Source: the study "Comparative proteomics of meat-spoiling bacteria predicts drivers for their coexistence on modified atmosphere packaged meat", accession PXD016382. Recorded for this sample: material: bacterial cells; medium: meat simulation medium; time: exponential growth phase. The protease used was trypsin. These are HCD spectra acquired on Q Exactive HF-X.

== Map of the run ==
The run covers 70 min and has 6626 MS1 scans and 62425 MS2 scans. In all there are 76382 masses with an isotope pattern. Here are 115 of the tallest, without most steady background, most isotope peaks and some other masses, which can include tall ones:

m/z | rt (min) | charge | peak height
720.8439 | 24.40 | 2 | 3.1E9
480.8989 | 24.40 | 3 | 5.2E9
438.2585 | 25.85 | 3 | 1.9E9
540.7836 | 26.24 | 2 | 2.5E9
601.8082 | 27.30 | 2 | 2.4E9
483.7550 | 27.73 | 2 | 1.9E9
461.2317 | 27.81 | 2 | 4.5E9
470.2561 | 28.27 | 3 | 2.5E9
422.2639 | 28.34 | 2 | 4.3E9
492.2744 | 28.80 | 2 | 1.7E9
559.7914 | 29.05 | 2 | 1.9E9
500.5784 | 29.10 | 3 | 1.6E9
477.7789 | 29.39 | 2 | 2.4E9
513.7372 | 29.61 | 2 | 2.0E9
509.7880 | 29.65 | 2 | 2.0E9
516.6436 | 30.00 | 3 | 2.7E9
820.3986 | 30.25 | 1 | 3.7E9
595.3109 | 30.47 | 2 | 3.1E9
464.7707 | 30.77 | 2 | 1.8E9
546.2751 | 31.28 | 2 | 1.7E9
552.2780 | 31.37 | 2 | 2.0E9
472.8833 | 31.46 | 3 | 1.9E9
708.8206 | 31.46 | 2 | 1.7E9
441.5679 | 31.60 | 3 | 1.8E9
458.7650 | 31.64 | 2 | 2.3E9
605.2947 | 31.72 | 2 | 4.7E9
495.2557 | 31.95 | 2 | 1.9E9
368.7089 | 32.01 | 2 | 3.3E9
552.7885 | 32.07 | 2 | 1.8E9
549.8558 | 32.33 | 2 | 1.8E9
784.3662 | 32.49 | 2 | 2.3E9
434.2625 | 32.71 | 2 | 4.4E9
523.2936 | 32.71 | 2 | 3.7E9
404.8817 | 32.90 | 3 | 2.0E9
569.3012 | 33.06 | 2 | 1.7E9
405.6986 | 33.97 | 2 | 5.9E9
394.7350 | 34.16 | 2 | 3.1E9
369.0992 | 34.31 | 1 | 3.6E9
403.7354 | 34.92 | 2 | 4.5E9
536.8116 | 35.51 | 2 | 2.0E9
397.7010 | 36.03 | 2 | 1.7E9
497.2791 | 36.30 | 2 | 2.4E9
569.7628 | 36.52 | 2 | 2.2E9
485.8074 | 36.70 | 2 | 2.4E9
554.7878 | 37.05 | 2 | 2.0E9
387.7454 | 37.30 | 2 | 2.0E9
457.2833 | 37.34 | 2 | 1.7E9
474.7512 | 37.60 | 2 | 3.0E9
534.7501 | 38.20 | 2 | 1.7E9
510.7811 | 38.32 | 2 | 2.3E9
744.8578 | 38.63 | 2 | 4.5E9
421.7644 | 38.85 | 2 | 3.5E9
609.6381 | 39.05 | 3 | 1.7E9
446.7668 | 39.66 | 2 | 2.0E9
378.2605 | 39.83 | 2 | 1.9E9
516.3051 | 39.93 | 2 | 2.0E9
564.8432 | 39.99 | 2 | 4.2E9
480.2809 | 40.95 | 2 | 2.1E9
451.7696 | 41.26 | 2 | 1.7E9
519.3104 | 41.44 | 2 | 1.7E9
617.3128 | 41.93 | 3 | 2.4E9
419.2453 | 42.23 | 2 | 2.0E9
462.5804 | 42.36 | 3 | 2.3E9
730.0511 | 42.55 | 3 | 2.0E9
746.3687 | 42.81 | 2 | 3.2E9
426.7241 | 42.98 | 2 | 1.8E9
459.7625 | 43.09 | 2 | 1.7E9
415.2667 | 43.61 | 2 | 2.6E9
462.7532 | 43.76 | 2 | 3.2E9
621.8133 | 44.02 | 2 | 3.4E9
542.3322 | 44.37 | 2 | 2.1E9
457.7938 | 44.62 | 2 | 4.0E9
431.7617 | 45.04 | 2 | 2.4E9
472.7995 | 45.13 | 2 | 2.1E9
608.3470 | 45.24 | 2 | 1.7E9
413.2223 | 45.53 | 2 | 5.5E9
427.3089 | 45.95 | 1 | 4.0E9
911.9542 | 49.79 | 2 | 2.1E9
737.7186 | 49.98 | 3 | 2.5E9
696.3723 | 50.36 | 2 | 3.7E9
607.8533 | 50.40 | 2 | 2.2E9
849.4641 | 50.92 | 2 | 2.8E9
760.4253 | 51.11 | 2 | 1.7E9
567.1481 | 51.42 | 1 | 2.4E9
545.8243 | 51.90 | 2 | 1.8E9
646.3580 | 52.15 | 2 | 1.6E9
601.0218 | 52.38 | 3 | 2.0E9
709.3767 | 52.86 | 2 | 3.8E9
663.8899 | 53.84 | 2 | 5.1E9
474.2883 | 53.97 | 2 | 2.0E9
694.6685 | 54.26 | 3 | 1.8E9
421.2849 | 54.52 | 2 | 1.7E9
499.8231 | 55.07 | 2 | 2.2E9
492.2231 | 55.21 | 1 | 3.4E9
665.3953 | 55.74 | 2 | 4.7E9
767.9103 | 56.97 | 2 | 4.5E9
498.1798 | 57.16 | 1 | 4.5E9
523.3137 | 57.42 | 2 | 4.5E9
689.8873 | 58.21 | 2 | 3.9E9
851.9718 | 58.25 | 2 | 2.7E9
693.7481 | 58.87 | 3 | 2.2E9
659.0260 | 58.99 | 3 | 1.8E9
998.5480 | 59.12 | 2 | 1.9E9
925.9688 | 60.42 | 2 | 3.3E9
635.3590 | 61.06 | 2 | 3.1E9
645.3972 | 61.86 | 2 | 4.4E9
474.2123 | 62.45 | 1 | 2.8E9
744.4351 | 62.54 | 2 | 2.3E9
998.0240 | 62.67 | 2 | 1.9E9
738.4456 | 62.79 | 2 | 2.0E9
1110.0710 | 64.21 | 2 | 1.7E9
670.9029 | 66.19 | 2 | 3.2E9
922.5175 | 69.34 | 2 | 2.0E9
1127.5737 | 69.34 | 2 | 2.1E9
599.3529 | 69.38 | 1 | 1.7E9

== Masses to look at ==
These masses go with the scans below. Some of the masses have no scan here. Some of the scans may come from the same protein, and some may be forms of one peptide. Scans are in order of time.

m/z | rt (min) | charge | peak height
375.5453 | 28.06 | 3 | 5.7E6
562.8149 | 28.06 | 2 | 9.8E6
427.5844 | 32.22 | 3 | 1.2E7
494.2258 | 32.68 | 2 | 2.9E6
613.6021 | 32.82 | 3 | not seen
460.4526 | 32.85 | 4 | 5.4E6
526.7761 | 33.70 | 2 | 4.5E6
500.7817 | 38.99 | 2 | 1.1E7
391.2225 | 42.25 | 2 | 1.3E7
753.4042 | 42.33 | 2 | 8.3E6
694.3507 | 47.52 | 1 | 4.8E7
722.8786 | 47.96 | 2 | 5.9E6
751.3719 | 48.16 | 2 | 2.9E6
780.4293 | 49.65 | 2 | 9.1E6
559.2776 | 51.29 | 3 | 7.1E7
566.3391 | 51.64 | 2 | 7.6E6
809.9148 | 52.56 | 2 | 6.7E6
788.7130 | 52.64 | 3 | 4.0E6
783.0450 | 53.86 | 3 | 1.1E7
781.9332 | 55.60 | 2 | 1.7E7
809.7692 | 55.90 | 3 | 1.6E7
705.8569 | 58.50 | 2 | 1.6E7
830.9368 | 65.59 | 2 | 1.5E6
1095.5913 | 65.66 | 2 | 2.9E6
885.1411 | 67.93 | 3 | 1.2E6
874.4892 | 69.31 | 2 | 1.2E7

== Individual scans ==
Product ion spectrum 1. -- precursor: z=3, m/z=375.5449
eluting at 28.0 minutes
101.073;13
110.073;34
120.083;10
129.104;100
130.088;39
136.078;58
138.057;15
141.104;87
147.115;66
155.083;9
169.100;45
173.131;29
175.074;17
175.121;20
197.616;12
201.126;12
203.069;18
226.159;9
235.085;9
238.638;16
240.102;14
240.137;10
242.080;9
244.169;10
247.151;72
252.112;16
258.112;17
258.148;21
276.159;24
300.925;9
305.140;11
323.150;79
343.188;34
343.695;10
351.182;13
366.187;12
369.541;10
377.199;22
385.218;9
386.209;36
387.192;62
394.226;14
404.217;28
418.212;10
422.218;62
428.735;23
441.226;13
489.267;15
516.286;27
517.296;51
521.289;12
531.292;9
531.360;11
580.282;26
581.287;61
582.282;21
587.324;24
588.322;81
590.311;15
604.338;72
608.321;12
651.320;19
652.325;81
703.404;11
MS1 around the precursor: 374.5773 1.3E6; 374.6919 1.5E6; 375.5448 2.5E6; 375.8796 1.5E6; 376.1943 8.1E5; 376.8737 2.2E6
Fragment annotation:
- y1, 147.115
- y2, 276.159
- y3, 404.217
- y4, 517.296
- y5, 604.338
- y6, 703.404
- b3, 323.150
- b4, 422.218
- b5, 521.289
- b6, 608.321
- y1-H2O, 129.104
- y1-NH3, 130.088
- y2-H2O, 258.148
- y3-H2O, 386.209
- y3-NH3, 387.192
- y6-NH3²⁺, 343.695
- b3-H2O, 305.140
- b6-H2O, 590.311
- a4, 394.226
- precursor-H2O³⁺, 369.541
- int NHV, 351.182
- imm Q, 101.073
- imm H, 110.073
Top hit: ANHVVSLQEK (confidence 99%)
From: Copper-exporting P-type ATPase (RAK27_10975, A0AAW9K6Z7)

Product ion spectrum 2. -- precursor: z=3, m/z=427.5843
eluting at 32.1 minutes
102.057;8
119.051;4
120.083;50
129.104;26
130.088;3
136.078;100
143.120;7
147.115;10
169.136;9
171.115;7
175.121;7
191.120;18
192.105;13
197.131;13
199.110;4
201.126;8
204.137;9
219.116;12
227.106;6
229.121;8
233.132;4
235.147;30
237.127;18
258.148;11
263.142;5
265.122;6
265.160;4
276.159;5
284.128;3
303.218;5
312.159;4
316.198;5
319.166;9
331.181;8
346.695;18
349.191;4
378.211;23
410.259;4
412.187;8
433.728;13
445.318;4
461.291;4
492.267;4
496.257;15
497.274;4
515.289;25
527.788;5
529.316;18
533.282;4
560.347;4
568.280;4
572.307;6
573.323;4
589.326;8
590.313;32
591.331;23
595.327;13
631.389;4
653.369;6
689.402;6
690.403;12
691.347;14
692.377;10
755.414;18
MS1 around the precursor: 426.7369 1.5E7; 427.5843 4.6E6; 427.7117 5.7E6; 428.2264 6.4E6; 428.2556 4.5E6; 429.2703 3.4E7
Fragment annotation:
- y1, 147.115
- y2, 204.137
- y3, 319.166
- y5, 515.289
- y5²⁺, 258.148
- b6, 653.369
- y1-H2O, 129.104
- y1-NH3, 130.088
- y5-H2O, 497.274
- imm E, 102.057
Top hit: IKPGEQIPVDGK (confidence 90%)
From: Copper-exporting P-type ATPase (RAK27_10975, A0AAW9K6Z7)

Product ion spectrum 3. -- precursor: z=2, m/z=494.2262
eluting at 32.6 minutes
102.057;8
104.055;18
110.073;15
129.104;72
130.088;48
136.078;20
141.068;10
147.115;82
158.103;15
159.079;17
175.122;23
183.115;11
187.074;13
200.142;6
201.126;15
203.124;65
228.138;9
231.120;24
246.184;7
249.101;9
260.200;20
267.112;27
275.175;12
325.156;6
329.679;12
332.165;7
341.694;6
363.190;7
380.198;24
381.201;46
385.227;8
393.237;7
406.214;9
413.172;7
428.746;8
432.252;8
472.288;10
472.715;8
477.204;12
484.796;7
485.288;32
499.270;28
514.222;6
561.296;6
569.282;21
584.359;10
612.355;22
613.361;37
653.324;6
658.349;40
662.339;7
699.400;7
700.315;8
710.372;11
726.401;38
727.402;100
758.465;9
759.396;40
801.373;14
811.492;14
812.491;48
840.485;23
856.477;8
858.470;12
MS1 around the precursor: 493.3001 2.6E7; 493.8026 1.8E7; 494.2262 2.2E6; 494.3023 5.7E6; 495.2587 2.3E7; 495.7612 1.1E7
Fragment annotation:
- y1, 147.115
- y3, 275.175
- y4, 406.214
- y5, 569.282
- y7, 801.373
- b2, 187.074
- y1-H2O, 129.104
- y1-NH3, 130.088
- y2-H2O, 200.142
- y2-NH3, 201.126
- a2, 159.079
- imm E, 102.057
- imm M, 104.055
- imm Y, 136.078
Top hit: GETMYMGAK (confidence 99%)
From: Copper-exporting P-type ATPase (RAK27_10975, A0AAW9K6Z7)

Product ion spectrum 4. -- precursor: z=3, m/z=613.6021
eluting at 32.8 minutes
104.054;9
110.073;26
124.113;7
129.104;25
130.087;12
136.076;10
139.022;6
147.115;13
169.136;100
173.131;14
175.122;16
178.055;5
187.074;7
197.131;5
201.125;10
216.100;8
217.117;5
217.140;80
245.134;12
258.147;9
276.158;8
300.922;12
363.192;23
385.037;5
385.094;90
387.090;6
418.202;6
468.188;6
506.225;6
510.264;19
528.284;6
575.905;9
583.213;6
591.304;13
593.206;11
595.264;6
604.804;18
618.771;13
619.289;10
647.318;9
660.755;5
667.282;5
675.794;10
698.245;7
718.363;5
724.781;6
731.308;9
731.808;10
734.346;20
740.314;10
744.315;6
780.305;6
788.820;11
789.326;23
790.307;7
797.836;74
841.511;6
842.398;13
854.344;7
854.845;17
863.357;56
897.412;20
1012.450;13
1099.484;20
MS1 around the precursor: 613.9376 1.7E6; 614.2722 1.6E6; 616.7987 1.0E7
Fragment annotation:
- y1, 147.115
- y2, 276.158
- y3, 363.192
- y4, 510.264
- y5, 647.318
- y6, 734.346
- y7, 897.412
- y8, 1012.450
- y9, 1099.484
- y10²⁺, 618.771
- y11²⁺, 675.794
- y13²⁺, 797.836
- y14²⁺, 863.357
- y14³⁺, 575.905
- b2, 245.134
- b6, 740.314
- y1-H2O, 129.104
- y1-NH3, 130.087
- y2-H2O, 258.147
- y11-NH3²⁺, 667.282
- y12-H2O²⁺, 731.308
- y12-NH3²⁺, 731.808
- y13-H2O²⁺, 788.820
- y13-NH3²⁺, 789.326
- y14-H2O²⁺, 854.344
- y14-NH3²⁺, 854.845
- a2, 217.140
- int ENHS, 468.188
- imm M, 104.054
- imm H, 110.073
- imm Y, 136.076
Top hit: LMDENHSDYSHFSEK (confidence 99%)
From: Copper-exporting P-type ATPase (RAK27_10975, A0AAW9K6Z7)

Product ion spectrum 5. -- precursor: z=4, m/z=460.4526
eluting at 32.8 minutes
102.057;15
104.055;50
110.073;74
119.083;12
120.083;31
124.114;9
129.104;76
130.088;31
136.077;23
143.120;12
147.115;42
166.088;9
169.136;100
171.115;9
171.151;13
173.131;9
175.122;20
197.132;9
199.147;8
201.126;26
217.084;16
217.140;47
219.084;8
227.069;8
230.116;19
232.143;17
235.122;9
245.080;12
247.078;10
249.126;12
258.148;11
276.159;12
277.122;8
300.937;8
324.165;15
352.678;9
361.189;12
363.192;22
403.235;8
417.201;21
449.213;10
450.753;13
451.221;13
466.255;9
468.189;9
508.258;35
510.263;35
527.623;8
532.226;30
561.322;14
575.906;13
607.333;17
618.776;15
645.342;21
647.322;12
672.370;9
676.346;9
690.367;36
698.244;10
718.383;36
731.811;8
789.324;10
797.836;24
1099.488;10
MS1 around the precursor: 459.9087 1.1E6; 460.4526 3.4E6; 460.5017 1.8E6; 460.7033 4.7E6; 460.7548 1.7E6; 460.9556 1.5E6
Same neutral mass as scan 4, in a different charge state and at about the same time. The peaks in common include scan 4's y2, y3, y4, y5, y9, y10²⁺, y13²⁺ and y14³⁺.
Fragment annotation:
- y1, 147.115
- y2, 276.159
- y3, 363.192
- y4, 510.263
- y5, 647.322
- y5²⁺, 324.165
- y7²⁺, 449.213
- y9, 1099.488
- y10²⁺, 618.776
- y13²⁺, 797.836
- y13³⁺, 532.226
- y14³⁺, 575.906
- y1-H2O, 129.104
- y1-NH3, 130.088
- y2-H2O, 258.148
- y12-NH3²⁺, 731.811
- y13-NH3²⁺, 789.324
- a2, 217.140
- int SE, 217.084
- int MD-CO, 219.084
- int DE-H2O, 227.069
- int DE, 245.080
- int MD, 247.078
- int ENHS, 468.189
- imm E, 102.057
- imm M, 104.055
- imm H, 110.073
- imm F, 120.083
- imm Y, 136.077
Top hit: LMDENHSDYSHFSEK (confidence 99%)
From: Copper-exporting P-type ATPase (RAK27_10975, A0AAW9K6Z7)

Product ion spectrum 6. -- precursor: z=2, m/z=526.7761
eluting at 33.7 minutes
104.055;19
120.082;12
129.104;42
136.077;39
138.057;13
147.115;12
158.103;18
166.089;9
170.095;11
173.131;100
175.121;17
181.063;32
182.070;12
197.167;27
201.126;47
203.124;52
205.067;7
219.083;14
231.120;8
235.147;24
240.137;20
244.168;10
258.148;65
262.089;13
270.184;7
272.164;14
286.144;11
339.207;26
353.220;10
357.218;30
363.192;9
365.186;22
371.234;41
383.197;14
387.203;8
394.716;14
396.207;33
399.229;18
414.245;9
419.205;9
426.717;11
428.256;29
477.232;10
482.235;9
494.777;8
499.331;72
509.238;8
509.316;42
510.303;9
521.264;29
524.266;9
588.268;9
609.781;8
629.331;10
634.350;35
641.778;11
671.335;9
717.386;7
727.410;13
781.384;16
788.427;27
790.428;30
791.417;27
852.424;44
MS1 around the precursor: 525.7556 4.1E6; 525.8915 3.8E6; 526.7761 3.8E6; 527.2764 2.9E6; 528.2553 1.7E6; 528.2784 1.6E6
Fragment annotation:
- y1, 147.115
- y3, 363.192
- y5, 521.264
- y6, 634.350
- y7, 781.384
- y8, 852.424
- y8²⁺, 426.717
- b2, 201.126
- b3, 272.164
- b4, 419.205
- y1-H2O, 129.104
- y2-H2O, 258.148
- y7-CH4SO, 717.386
- y8-CH4SO, 788.427
- y8-CH4SO²⁺, 394.716
- a2, 173.131
- a3, 244.168
- precursor-CH4SO²⁺, 494.777
- imm M, 104.055
Top hit: SLAM(ox)ISASEK (confidence 99%)
From: HpcH/HpaI aldolase/citrate lyase family protein (RAK27_13175, A0AAW9JWD8)

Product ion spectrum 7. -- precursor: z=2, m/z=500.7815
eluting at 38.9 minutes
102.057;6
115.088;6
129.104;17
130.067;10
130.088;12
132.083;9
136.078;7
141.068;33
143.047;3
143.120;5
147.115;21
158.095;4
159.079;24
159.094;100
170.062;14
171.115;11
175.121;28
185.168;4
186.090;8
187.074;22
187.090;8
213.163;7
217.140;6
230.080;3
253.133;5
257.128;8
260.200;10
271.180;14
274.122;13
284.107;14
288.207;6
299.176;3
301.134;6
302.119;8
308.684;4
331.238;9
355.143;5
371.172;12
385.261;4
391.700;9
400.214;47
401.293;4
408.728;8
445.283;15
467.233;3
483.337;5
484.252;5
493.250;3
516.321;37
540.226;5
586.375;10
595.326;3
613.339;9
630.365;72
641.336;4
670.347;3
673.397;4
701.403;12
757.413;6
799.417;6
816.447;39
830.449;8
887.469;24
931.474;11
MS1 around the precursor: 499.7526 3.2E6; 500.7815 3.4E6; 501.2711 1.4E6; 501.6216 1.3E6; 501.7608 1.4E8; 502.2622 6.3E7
Fragment annotation:
- y1, 175.121
- y2, 288.207
- y3, 401.293
- y5, 586.375
- y6, 701.403
- y7, 830.449
- y8, 887.469
- b2, 171.115
- y1-NH3, 158.095
- y2-NH3, 271.180
- a2, 143.120
- imm E, 102.057
Top hit: LGEDGQILR (confidence 90%)
From: HpcH/HpaI aldolase/citrate lyase family protein (RAK27_13175, A0AAW9JWD8)
Apparently also in the isolation window: ADWNANALK, charge 2, m/z 501.76; its peaks: y1 147.115, b2 187.074, y2 260.200, y3 331.238, y4 445.283, y5 516.321, y6 630.365, y7 816.447, y8 931.474

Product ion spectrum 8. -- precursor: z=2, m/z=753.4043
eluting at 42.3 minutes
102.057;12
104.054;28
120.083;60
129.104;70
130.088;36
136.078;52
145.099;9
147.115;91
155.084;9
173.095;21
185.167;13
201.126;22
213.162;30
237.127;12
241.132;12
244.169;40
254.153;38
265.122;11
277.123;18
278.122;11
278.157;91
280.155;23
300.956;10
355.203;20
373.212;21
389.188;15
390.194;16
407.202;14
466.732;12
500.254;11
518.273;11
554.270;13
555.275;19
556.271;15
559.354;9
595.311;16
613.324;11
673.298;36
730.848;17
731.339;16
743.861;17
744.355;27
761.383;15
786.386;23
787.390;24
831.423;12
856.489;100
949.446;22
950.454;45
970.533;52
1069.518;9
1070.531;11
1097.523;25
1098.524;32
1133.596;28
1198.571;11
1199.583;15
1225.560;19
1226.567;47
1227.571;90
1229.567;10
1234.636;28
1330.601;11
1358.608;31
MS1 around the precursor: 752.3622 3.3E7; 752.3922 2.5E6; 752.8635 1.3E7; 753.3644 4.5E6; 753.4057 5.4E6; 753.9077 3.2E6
Fragment annotation:
- y1, 147.115
- y2, 244.169
- y5, 559.354
- y8, 856.489
- y9, 970.533
- y10, 1133.596
- b2, 173.095
- b4, 373.212
- y1-H2O, 129.104
- y1-NH3, 130.088
- b2-H2O, 155.084
- b3-H2O, 254.153
- b4-H2O, 355.203
- b5-H2O, 518.273
- a2, 145.099
- int PAETTL, 613.324
- imm E, 102.057
- imm Y, 136.078
Top hit: ATVTYNPAETTLPK (confidence 99%)
From: Copper-exporting P-type ATPase (RAK27_10975, A0AAW9K6Z7)

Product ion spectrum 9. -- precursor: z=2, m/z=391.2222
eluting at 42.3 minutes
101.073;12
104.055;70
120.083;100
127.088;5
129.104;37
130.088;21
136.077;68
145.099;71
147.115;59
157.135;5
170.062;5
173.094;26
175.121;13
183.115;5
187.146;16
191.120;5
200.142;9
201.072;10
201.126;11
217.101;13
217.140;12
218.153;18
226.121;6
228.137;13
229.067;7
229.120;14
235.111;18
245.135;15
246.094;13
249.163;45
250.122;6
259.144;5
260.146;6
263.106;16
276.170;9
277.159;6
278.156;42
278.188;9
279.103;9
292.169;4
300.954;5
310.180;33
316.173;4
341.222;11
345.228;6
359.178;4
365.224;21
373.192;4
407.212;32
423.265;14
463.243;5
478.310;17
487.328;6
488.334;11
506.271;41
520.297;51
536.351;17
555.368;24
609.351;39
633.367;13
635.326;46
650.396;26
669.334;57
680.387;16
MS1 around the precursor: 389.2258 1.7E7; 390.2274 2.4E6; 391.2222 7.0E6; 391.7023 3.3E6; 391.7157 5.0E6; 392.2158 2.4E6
Fragment annotation:
- y1, 147.115
- y2, 218.153
- y3, 365.224
- y4, 478.310
- y5, 609.351
- y6, 680.387
- b2, 173.094
- b6, 635.326
- y1-H2O, 129.104
- y1-NH3, 130.088
- y2-H2O, 200.142
- y2-NH3, 201.126
- a2, 145.099
- int AML, 316.173
- int AMLF, 463.243
- imm M, 104.055
- imm F, 120.083
Top hit: TAMLFAK (confidence 99%)
From: Copper-exporting P-type ATPase (RAK27_10975, A0AAW9K6Z7)

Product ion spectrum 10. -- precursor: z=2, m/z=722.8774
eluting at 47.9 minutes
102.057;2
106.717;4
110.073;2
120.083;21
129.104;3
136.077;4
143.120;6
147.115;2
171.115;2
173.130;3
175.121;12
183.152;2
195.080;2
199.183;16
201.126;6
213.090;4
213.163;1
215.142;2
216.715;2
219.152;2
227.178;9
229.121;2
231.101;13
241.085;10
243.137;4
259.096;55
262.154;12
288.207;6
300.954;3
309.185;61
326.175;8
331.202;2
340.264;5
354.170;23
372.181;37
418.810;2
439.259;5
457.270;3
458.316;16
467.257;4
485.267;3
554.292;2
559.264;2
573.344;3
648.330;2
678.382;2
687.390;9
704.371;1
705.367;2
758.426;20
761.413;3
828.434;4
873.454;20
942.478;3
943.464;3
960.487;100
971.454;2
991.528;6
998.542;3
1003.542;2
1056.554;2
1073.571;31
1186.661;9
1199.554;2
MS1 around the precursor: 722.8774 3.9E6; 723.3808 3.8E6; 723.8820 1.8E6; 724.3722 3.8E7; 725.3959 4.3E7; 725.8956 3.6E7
Fragment annotation:
- y1, 175.121
- y2, 288.207
- y4, 458.316
- y5, 573.344
- y6, 687.390
- y7, 758.426
- y8, 873.454
- y9, 960.487
- y10, 1073.571
- y11, 1186.661
- b2, 259.096
- b3, 372.181
- b4, 485.267
- y9-H2O, 942.478
- y9-NH3, 943.464
- y10-NH3, 1056.554
- b2-H2O, 241.085
- b3-H2O, 354.170
- b4-H2O, 467.257
- b5-H2O, 554.292
- a1, 102.057
- a2, 231.101
- a4, 457.270
- int GL-CO, 143.120
- int GL, 171.115
- int IS-CO, 173.130
- int LI-CO, 199.183
- int IS, 201.126
- int EL-CO, 215.142
- int LI, 227.178
- int EL, 243.137
Top hit: EELISDANDGLIR (confidence 99%)
From: HpcH/HpaI aldolase/citrate lyase family protein (RAK27_13175, A0AAW9JWD8)

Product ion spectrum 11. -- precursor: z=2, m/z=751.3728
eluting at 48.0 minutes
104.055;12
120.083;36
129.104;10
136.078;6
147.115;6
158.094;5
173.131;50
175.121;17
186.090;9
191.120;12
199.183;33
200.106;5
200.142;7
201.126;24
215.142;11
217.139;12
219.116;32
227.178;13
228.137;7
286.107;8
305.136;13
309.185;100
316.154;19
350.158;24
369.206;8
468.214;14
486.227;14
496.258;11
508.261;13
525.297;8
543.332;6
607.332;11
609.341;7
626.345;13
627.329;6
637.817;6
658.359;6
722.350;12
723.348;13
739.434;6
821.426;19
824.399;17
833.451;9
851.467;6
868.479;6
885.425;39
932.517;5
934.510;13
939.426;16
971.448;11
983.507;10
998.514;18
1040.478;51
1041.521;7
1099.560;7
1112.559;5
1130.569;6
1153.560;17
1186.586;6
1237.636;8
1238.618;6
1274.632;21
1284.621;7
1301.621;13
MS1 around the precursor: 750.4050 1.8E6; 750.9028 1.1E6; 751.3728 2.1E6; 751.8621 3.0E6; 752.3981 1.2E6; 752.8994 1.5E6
Fragment annotation:
- y1, 175.121
- y4, 508.261
- y5, 607.332
- y7, 885.425
- y8, 998.514
- y9, 1099.560
- y10, 1186.586
- y11, 1301.621
- b2, 201.126
- b3, 316.154
- y1-NH3, 158.094
- y5-CH4SO, 543.332
- y6-CH4SO, 658.359
- y7-CH4SO, 821.426
- y8-CH4SO, 934.510
- b5-H2O, 486.227
- a2, 173.131
- imm M, 104.055
- imm Y, 136.078
Top hit: SIDSTIYDVSVM(ox)R (confidence 99%)
From: HpcH/HpaI aldolase/citrate lyase family protein (RAK27_13175, A0AAW9JWD8)
Apparently also in the isolation window: IIGSFDEITGVGHR, charge 2, m/z 750.90; its peaks: b2 227.178, y3 369.206, y5 525.297, y6 626.345, y7 739.434, y8 868.479, y9 983.507, y10 1130.569, y12 1274.632

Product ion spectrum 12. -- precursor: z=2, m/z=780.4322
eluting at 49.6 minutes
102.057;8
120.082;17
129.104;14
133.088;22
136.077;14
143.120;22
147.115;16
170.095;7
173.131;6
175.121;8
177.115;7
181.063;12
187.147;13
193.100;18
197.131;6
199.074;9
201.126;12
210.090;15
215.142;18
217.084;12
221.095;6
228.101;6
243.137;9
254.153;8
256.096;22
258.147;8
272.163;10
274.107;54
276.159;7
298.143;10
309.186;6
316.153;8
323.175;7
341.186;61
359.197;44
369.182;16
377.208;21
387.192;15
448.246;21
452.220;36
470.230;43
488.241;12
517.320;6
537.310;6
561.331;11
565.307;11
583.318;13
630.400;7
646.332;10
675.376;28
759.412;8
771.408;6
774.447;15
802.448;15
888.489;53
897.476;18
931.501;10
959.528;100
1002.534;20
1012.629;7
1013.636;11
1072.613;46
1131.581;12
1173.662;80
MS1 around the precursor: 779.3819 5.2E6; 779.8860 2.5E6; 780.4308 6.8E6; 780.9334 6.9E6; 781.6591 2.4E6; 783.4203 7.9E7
Fragment annotation:
- y1, 147.115
- y2, 276.159
- y3, 377.208
- y4, 448.246
- y5, 561.331
- y6, 675.376
- y7, 774.447
- y8, 888.489
- y9, 959.528
- y10, 1072.613
- y11, 1173.662
- b2, 217.084
- b3, 274.107
- b4, 387.192
- b5, 488.241
- y1-H2O, 129.104
- y2-H2O, 258.147
- y3-H2O, 359.197
- b2-H2O, 199.074
- b3-H2O, 256.096
- b4-H2O, 369.182
- b5-H2O, 470.230
- b6-H2O, 583.318
- a1, 102.057
- int IT-CO, 187.147
- int IT-H2O, 197.131
- int IT, 215.142
- int GIT-H2O, 254.153
- int GIT, 272.163
Top hit: ESGITLANVNLATEK (confidence 99%)
From: Copper-exporting P-type ATPase (RAK27_10975, A0AAW9K6Z7)

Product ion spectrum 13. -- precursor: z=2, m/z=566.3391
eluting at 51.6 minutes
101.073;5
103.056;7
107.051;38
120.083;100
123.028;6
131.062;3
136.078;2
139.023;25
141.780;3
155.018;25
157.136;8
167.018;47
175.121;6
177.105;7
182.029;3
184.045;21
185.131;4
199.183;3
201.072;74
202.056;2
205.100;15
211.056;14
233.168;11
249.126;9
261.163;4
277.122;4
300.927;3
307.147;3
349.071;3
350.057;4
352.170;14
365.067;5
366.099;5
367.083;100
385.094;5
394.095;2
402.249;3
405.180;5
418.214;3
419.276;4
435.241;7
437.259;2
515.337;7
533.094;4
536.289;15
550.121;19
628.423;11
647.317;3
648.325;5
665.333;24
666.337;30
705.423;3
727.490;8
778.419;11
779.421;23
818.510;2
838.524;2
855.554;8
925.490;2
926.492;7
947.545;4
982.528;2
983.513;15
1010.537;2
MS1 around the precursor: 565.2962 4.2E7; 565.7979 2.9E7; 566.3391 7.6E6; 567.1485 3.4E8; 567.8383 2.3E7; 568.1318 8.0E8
Fragment annotation:
- y1, 175.121
- y3, 402.249
- y4, 515.337
- y5, 628.423
- y6, 727.490
- y7, 855.554
- b2, 277.122
- b3, 405.180
- y7-NH3, 838.524
- a2, 249.126
- imm Q, 101.073
- imm F, 120.083
Top hit: FEQVILNIR (confidence 99%)
From: HpcH/HpaI aldolase/citrate lyase family protein (RAK27_13175, A0AAW9JWD8)

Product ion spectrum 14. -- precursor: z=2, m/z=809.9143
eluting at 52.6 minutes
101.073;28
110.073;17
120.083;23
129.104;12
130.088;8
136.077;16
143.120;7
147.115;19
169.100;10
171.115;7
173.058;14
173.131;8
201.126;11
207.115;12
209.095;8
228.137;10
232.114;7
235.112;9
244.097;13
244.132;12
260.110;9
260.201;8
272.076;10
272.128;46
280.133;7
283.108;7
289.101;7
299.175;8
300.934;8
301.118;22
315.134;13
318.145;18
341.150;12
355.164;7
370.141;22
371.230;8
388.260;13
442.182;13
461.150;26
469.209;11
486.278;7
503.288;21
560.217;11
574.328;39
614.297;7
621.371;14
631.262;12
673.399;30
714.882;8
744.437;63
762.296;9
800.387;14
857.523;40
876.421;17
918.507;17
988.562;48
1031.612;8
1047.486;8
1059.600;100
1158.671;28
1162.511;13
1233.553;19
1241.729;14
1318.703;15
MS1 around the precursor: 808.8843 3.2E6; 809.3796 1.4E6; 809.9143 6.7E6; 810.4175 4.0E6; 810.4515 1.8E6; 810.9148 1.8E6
Fragment annotation:
- y1, 147.115
- y2, 260.201
- y3, 388.260
- y4, 503.288
- y5, 574.328
- y6, 673.399
- y7, 744.437
- y8, 857.523
- y9, 988.562
- y10, 1059.600
- y11, 1158.671
- y12, 1318.703
- b2, 173.058
- b3, 301.118
- b4, 461.150
- b5, 560.217
- b6, 631.262
- b7, 762.296
- y1-H2O, 129.104
- y1-NH3, 130.088
- y3-NH3, 371.230
- y13-H2O²⁺, 714.882
- b3-H2O, 283.108
- int VA-CO, 143.120
- int VA, 171.115
- int C(cam)V-CO, 232.114
- int DQ, 244.097
- int C(cam)V, 260.110
- int QC(cam), 289.101
- int ADQ, 315.134
- imm Q, 101.073
Top hit: GDQC(cam)VAMIAVADQIK (confidence 99%)
From: Copper-exporting P-type ATPase (RAK27_10975, A0AAW9K6Z7)

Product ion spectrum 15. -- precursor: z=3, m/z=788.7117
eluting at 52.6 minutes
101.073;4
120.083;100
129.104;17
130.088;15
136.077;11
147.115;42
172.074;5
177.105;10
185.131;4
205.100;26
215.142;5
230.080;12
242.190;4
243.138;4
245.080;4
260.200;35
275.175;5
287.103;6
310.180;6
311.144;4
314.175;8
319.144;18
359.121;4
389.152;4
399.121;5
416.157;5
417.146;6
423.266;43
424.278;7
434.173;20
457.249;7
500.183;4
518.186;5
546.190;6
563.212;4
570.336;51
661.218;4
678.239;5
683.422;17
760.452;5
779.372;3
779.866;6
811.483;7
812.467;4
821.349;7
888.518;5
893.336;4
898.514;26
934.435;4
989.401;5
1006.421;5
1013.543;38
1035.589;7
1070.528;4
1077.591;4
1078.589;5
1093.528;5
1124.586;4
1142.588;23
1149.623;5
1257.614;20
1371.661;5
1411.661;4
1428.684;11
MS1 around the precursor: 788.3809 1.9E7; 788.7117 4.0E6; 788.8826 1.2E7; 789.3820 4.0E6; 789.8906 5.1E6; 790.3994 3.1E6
Fragment annotation:
- y1, 147.115
- y2, 310.180
- y3, 457.249
- y4, 570.336
- y8, 1070.528
- y11, 1428.684
- b6, 821.349
- b7, 934.435
- y1-H2O, 129.104
- y1-NH3, 130.088
- y11-NH3, 1411.661
- imm Q, 101.073
- imm F, 120.083
- imm Y, 136.077
Top hit: M(ox)QHFNFLTQEEENQIFYK as its M+2 isotope (confidence 90%)
From: HpcH/HpaI aldolase/citrate lyase family protein (RAK27_13175, A0AAW9JWD8)

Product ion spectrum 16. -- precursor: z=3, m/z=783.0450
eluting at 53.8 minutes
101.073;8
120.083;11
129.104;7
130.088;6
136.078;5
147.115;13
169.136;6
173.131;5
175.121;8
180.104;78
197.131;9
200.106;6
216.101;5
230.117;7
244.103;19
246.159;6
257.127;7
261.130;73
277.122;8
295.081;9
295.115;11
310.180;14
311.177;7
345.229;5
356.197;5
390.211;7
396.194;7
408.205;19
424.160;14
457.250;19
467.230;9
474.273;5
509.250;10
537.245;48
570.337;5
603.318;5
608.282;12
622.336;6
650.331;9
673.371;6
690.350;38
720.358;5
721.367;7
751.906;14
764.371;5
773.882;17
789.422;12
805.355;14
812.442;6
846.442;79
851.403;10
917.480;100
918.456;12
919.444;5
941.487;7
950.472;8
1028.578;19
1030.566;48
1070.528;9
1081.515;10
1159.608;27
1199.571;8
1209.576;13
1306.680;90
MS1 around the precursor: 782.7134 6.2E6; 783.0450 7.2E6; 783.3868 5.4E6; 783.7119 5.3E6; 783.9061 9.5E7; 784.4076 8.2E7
Fragment annotation:
- y1, 147.115
- y2, 310.180
- y3, 457.250
- y4, 570.337
- y6, 812.442
- y7, 941.487
- y8, 1070.528
- y9, 1199.571
- b6, 805.355
- y1-H2O, 129.104
- y1-NH3, 130.088
- imm Q, 101.073
- imm F, 120.083
- imm Y, 136.078
Top hit: MQHFNFLTQEEENQIFYK as its M+1 isotope (confidence 90%)
From: HpcH/HpaI aldolase/citrate lyase family protein (RAK27_13175, A0AAW9JWD8)

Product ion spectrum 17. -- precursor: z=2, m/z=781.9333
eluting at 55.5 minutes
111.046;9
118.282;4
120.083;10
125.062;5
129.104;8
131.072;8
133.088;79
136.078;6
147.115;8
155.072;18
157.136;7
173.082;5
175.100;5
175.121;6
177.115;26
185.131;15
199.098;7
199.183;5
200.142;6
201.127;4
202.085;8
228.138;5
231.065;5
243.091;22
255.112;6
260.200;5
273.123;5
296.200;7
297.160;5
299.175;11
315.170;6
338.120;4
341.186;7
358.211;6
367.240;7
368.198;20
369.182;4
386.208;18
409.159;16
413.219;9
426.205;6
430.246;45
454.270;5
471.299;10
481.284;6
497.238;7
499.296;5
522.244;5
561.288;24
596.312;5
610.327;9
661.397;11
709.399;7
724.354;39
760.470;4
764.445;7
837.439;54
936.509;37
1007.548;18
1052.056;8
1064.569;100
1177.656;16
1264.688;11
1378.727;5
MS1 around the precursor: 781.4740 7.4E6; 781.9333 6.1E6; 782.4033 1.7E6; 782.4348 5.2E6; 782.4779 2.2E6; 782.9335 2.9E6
Fragment annotation:
- y1, 175.121
- y4, 430.246
- y5, 561.288
- y6, 724.354
- y7, 837.439
- y8, 936.509
- y9, 1007.548
- y10, 1064.569
- y11, 1177.656
- y12, 1264.688
- y13, 1378.727
- b2, 185.131
- b3, 299.175
- b4, 386.208
- b5, 499.296
- y4-NH3, 413.219
- b4-H2O, 368.198
- b4-NH3, 369.182
- b5-H2O, 481.284
- b7-NH3, 610.327
- b8-NH3, 709.399
- a2, 157.136
- a4, 358.211
- a5, 471.299
- int SL, 201.127
- int NS, 202.085
- int GAV, 228.138
- int ANS-H2O, 255.112
- int ANS, 273.123
- int NSL-H2O, 297.160
- int NSL, 315.170
- imm Y, 136.078
Top hit: IANSLGAVLYMPGTR (confidence 99%)
From: HpcH/HpaI aldolase/citrate lyase family protein (RAK27_13175, A0AAW9JWD8)

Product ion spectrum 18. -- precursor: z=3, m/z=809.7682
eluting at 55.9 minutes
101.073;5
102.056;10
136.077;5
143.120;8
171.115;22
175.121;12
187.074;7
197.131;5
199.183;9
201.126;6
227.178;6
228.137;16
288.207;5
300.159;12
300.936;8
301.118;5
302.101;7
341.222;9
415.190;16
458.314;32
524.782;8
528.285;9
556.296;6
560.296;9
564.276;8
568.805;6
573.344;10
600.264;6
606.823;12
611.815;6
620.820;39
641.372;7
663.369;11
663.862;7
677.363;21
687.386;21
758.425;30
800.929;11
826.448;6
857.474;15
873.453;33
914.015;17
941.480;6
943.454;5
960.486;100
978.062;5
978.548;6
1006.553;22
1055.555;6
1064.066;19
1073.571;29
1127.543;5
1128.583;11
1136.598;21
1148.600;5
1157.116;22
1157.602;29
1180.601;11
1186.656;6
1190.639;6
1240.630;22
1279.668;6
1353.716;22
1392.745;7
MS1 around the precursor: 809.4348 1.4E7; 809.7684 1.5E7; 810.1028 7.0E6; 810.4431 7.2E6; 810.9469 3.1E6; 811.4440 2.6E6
Fragment annotation:
- y1, 175.121
- y2, 288.207
- y4, 458.314
- y5, 573.344
- y6, 687.386
- y7, 758.425
- y8, 873.453
- y9, 960.486
- y10, 1073.571
- y11, 1186.656
- y14²⁺, 800.929
- y15²⁺, 857.474
- y16²⁺, 914.015
- y18²⁺, 1006.553
- y19²⁺, 1064.066
- y20²⁺, 1128.583
- b2, 171.115
- b3, 300.159
- b4, 415.190
- b6, 600.264
- b8, 826.448
- b10²⁺, 556.296
- b11, 1240.630
- b11²⁺, 620.820
- b12, 1353.716
- b12²⁺, 677.363
- y9-NH3, 943.454
- y10-H2O, 1055.555
- y10-H2O²⁺, 528.285
- b11-H2O²⁺, 611.815
- a2, 143.120
- int GE, 187.074
- int IL-CO, 199.183
- int IS, 201.126
- int IL, 227.178
- int DGQ, 301.118
- int GED, 302.101
- imm Q, 101.073
- imm E, 102.056
Top hit: LGEDGQILREELISDANDGLIR as its M+1 isotope (confidence 99%)
From: HpcH/HpaI aldolase/citrate lyase family protein (RAK27_13175, A0AAW9JWD8)

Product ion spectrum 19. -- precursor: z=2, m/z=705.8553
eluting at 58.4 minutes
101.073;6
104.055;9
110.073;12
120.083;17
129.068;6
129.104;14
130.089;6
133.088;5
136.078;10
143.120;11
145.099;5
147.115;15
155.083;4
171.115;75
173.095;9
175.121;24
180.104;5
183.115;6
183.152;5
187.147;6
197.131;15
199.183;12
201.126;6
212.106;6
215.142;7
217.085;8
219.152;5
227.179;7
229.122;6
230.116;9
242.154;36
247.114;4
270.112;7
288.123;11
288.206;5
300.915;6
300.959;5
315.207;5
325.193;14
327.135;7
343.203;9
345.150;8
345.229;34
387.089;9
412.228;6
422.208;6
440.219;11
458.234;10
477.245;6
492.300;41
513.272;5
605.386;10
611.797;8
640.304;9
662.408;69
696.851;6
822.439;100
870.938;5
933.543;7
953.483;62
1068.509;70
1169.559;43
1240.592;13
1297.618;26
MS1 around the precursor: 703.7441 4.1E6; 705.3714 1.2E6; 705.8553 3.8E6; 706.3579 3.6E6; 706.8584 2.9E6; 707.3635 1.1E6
Fragment annotation:
- y1, 175.121
- y2, 288.206
- y3, 345.229
- y4, 492.300
- y5, 605.386
- y6, 662.408
- y7, 822.439
- y8, 953.483
- y8²⁺, 477.245
- y9, 1068.509
- y10, 1169.559
- y11, 1240.592
- y12, 1297.618
- b2, 171.115
- b3, 242.154
- b4, 343.203
- b5, 458.234
- y11-H2O²⁺, 611.797
- y12-H2O²⁺, 640.304
- b4-H2O, 325.193
- b5-H2O, 440.219
- a2, 143.120
- a4, 315.207
- precursor-H2O²⁺, 696.851
- int GA-CO, 101.073
- int GA, 129.068
- int AT-CO, 145.099
- int AT-H2O, 155.083
- int AT, 173.095
- int GAT-H2O, 212.106
- int TD, 217.085
- int GAT, 230.116
- int ATD-H2O, 270.112
- int ATD, 288.123
- imm M, 104.055
- imm F, 120.083
Top hit: LGATDMC(cam)GLFGLR (confidence 99%)
From: HpcH/HpaI aldolase/citrate lyase family protein (RAK27_13175, A0AAW9JWD8)

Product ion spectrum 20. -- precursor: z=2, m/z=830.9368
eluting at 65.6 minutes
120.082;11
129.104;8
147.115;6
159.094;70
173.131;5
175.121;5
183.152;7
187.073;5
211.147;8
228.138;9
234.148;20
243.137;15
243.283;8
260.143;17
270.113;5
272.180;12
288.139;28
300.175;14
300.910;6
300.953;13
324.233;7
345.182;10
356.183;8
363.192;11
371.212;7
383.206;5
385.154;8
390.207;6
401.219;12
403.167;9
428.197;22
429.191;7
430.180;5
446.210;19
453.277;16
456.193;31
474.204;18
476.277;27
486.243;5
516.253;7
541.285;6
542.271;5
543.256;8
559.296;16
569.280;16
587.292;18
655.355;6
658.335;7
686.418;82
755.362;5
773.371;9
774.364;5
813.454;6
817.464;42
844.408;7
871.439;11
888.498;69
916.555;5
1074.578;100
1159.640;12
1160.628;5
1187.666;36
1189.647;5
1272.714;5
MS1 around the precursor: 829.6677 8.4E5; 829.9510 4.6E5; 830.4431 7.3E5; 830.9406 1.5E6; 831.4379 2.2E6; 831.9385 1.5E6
Fragment annotation:
- y1, 147.115
- y2, 234.148
- y3, 363.192
- y4, 476.277
- y6, 686.418
- y7, 817.464
- y8, 888.498
- y9, 1074.578
- y10, 1187.666
- b2, 187.073
- b4, 474.204
- b5, 587.292
- b6, 773.371
- b7, 844.408
- y1-H2O, 129.104
- y3-H2O, 345.182
- b3-H2O, 270.113
- b4-H2O, 456.193
- b5-H2O, 569.280
- b6-H2O, 755.362
- a4, 446.210
- a5, 559.296
- int PI-CO, 183.152
- int PI, 211.147
- int LE, 243.137
- int TW-CO, 260.143
- int WL-CO, 272.180
- int TW, 288.139
- int WL, 300.175
- int PIL, 324.233
- int LWA, 371.212
- int DTW-H2O, 385.154
- int DTW, 403.167
- int PILE, 453.277
- int DTWL, 516.253
- imm W, 159.094
Top hit: ADTWLWAMPILESK (confidence 99%)
From: HpcH/HpaI aldolase/citrate lyase family protein (RAK27_13175, A0AAW9JWD8)

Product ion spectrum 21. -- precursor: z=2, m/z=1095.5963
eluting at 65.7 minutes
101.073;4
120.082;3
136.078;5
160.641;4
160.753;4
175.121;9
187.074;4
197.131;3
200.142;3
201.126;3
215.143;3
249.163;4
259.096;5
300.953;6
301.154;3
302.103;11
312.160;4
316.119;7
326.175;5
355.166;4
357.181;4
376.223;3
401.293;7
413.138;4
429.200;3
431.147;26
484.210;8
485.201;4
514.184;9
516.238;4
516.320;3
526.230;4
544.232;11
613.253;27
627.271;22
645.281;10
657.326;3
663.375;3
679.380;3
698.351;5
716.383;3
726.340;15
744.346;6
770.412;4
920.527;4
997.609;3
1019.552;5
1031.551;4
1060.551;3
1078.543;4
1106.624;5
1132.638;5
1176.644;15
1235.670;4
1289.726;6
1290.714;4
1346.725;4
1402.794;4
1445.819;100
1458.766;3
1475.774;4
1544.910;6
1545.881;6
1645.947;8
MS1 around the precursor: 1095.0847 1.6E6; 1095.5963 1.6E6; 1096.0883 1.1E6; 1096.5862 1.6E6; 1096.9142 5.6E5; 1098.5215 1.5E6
Fragment annotation:
- y1, 175.121
- y3, 401.293
- y4, 516.320
- y5, 679.380
- y7, 920.527
- y9, 1106.624
- y10, 1235.670
- y12, 1445.819
- y14, 1645.947
- b3, 302.103
- b4, 431.147
- b5, 544.232
- b6, 645.281
- b7, 744.346
- b4-H2O, 413.138
- b6-H2O, 627.271
- b7-H2O, 726.340
- a5, 516.238
- int GE, 187.074
- int VP, 197.131
- int TV, 201.126
- int IT, 215.143
- int EE, 259.096
- int GEE, 316.119
- int GEEI, 429.200
- imm Q, 101.073
- imm Y, 136.078
Top hit: DGEEITVPIESVQLYDLIR as its M+1 isotope (confidence 90%)
From: Copper-exporting P-type ATPase (RAK27_10975, A0AAW9K6Z7)

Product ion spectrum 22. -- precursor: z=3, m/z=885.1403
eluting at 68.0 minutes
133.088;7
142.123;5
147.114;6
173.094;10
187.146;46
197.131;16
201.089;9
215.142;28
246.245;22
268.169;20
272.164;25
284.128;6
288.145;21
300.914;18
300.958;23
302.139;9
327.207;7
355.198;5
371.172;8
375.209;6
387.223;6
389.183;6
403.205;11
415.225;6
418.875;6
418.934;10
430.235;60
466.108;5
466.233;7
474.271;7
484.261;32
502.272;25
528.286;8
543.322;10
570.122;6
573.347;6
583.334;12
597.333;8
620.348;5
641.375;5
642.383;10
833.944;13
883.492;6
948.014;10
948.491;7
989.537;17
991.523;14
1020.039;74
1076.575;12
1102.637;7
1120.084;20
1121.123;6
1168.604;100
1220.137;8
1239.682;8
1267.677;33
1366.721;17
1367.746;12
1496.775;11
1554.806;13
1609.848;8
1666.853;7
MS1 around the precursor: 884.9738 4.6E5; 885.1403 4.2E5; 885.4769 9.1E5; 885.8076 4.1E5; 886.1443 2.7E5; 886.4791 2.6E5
Fragment annotation:
- y1, 147.114
- y4, 430.235
- y5, 543.322
- y5²⁺, 272.164
- y6, 642.383
- y9, 989.537
- y10, 1102.637
- y11, 1239.682
- y11²⁺, 620.348
- y14, 1496.775
- y15, 1609.848
- y16, 1666.853
- y16²⁺, 833.944
- y17²⁺, 883.492
- y18²⁺, 948.014
- y19²⁺, 991.523
- y20²⁺, 1020.039
- y21²⁺, 1076.575
- y22²⁺, 1120.084
- y24²⁺, 1220.137
- b2, 215.142
- b4, 415.225
- b2-H2O, 197.131
- b3-H2O, 268.169
- b6-H2O, 597.333
- a2, 187.146
- int TA, 173.094
- int AE, 201.089
- int PAD, 284.128
- int TAE, 302.139
Top hit: LTAESIGSEVGIDAAHIFAEVLPADK (confidence 99%)
From: Copper-exporting P-type ATPase (RAK27_10975, A0AAW9K6Z7)

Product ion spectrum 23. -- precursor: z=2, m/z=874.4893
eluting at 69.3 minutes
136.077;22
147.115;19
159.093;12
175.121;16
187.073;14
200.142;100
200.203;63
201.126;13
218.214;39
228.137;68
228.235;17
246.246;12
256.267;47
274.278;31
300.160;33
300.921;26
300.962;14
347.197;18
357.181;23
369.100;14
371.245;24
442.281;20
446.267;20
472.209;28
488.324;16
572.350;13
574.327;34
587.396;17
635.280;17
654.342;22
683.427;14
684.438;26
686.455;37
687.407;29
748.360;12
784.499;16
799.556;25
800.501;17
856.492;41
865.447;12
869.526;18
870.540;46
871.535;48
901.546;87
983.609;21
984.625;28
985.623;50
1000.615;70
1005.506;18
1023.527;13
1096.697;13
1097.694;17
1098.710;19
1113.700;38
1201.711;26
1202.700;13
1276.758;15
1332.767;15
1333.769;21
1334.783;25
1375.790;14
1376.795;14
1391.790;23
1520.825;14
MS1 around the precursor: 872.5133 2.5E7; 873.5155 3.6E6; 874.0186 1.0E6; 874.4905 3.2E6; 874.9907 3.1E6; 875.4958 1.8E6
Fragment annotation:
- y1, 147.115
- y3, 347.197
- y4, 446.267
- y5, 574.327
- y6, 687.407
- y7, 800.501
- y8, 901.546
- y9, 1000.615
- y10, 1113.700
- y11, 1276.758
- y12, 1391.790
- y13, 1520.825
- b2, 228.137
- b3, 357.181
- b4, 472.209
- b5, 635.280
- b6, 748.360
- a2, 200.142
- int VAE, 300.160
- imm Y, 136.077
Top hit: NLEDYLVTLIQVAEK (confidence 99%)
From: HpcH/HpaI aldolase/citrate lyase family protein (RAK27_13175, A0AAW9JWD8)

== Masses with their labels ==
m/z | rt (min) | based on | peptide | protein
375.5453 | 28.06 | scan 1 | ANHVVSLQEK | Copper-exporting P-type ATPase (A0AAW9K6Z7)
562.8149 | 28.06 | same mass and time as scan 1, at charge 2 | ANHVVSLQEK | Copper-exporting P-type ATPase (A0AAW9K6Z7)
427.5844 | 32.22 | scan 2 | IKPGEQIPVDGK | Copper-exporting P-type ATPase (A0AAW9K6Z7)
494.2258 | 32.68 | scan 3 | GETMYMGAK | Copper-exporting P-type ATPase (A0AAW9K6Z7)
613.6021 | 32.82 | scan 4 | LMDENHSDYSHFSEK | Copper-exporting P-type ATPase (A0AAW9K6Z7)
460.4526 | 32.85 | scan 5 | LMDENHSDYSHFSEK | Copper-exporting P-type ATPase (A0AAW9K6Z7)
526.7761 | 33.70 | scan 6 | SLAM(ox)ISASEK | HpcH/HpaI aldolase/citrate lyase family protein (A0AAW9JWD8)
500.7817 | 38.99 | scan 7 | LGEDGQILR | HpcH/HpaI aldolase/citrate lyase family protein (A0AAW9JWD8)
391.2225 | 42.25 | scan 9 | TAMLFAK | Copper-exporting P-type ATPase (A0AAW9K6Z7)
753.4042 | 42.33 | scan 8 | ATVTYNPAETTLPK | Copper-exporting P-type ATPase (A0AAW9K6Z7)
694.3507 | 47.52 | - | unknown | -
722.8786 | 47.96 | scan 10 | EELISDANDGLIR | HpcH/HpaI aldolase/citrate lyase family protein (A0AAW9JWD8)
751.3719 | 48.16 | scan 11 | SIDSTIYDVSVM(ox)R | HpcH/HpaI aldolase/citrate lyase family protein (A0AAW9JWD8)
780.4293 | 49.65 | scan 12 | ESGITLANVNLATEK | Copper-exporting P-type ATPase (A0AAW9K6Z7)
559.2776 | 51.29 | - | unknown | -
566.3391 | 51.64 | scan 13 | FEQVILNIR | HpcH/HpaI aldolase/citrate lyase family protein (A0AAW9JWD8)
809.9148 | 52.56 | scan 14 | GDQC(cam)VAMIAVADQIK | Copper-exporting P-type ATPase (A0AAW9K6Z7)
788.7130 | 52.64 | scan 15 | M(ox)QHFNFLTQEEENQIFYK as its M+2 isotope | HpcH/HpaI aldolase/citrate lyase family protein (A0AAW9JWD8)
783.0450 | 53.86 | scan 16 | MQHFNFLTQEEENQIFYK as its M+1 isotope | HpcH/HpaI aldolase/citrate lyase family protein (A0AAW9JWD8)
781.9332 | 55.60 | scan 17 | IANSLGAVLYMPGTR | HpcH/HpaI aldolase/citrate lyase family protein (A0AAW9JWD8)
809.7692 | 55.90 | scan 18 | LGEDGQILREELISDANDGLIR as its M+1 isotope | HpcH/HpaI aldolase/citrate lyase family protein (A0AAW9JWD8)
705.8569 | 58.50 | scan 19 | LGATDMC(cam)GLFGLR | HpcH/HpaI aldolase/citrate lyase family protein (A0AAW9JWD8)
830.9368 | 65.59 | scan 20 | ADTWLWAMPILESK | HpcH/HpaI aldolase/citrate lyase family protein (A0AAW9JWD8)
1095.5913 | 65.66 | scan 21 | DGEEITVPIESVQLYDLIR as its M+1 isotope | Copper-exporting P-type ATPase (A0AAW9K6Z7)
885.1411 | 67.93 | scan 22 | LTAESIGSEVGIDAAHIFAEVLPADK | Copper-exporting P-type ATPase (A0AAW9K6Z7)
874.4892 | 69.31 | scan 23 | NLEDYLVTLIQVAEK | HpcH/HpaI aldolase/citrate lyase family protein (A0AAW9JWD8)

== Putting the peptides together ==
- Scans 1, 2, 3, 4, 5, 8, 9, 12, 14, 21 and 22: 10 peptides of Copper-exporting P-type ATPase (RAK27_10975, A0AAW9K6Z7). These scans cover residues 35-63, 240-270, 508-516, 518-532, 542-563 and 589-624 of its 738 residues.
- Scans 6, 7, 10, 11, 13, 15, 16, 17, 18, 19, 20 and 23: 11 peptides of HpcH/HpaI aldolase/citrate lyase family protein (RAK27_13175, A0AAW9JWD8). These scans cover residues 1-18, 30-39, 42-56, 154-182, 206-227, 229-241 and 287-308 of its 409 residues.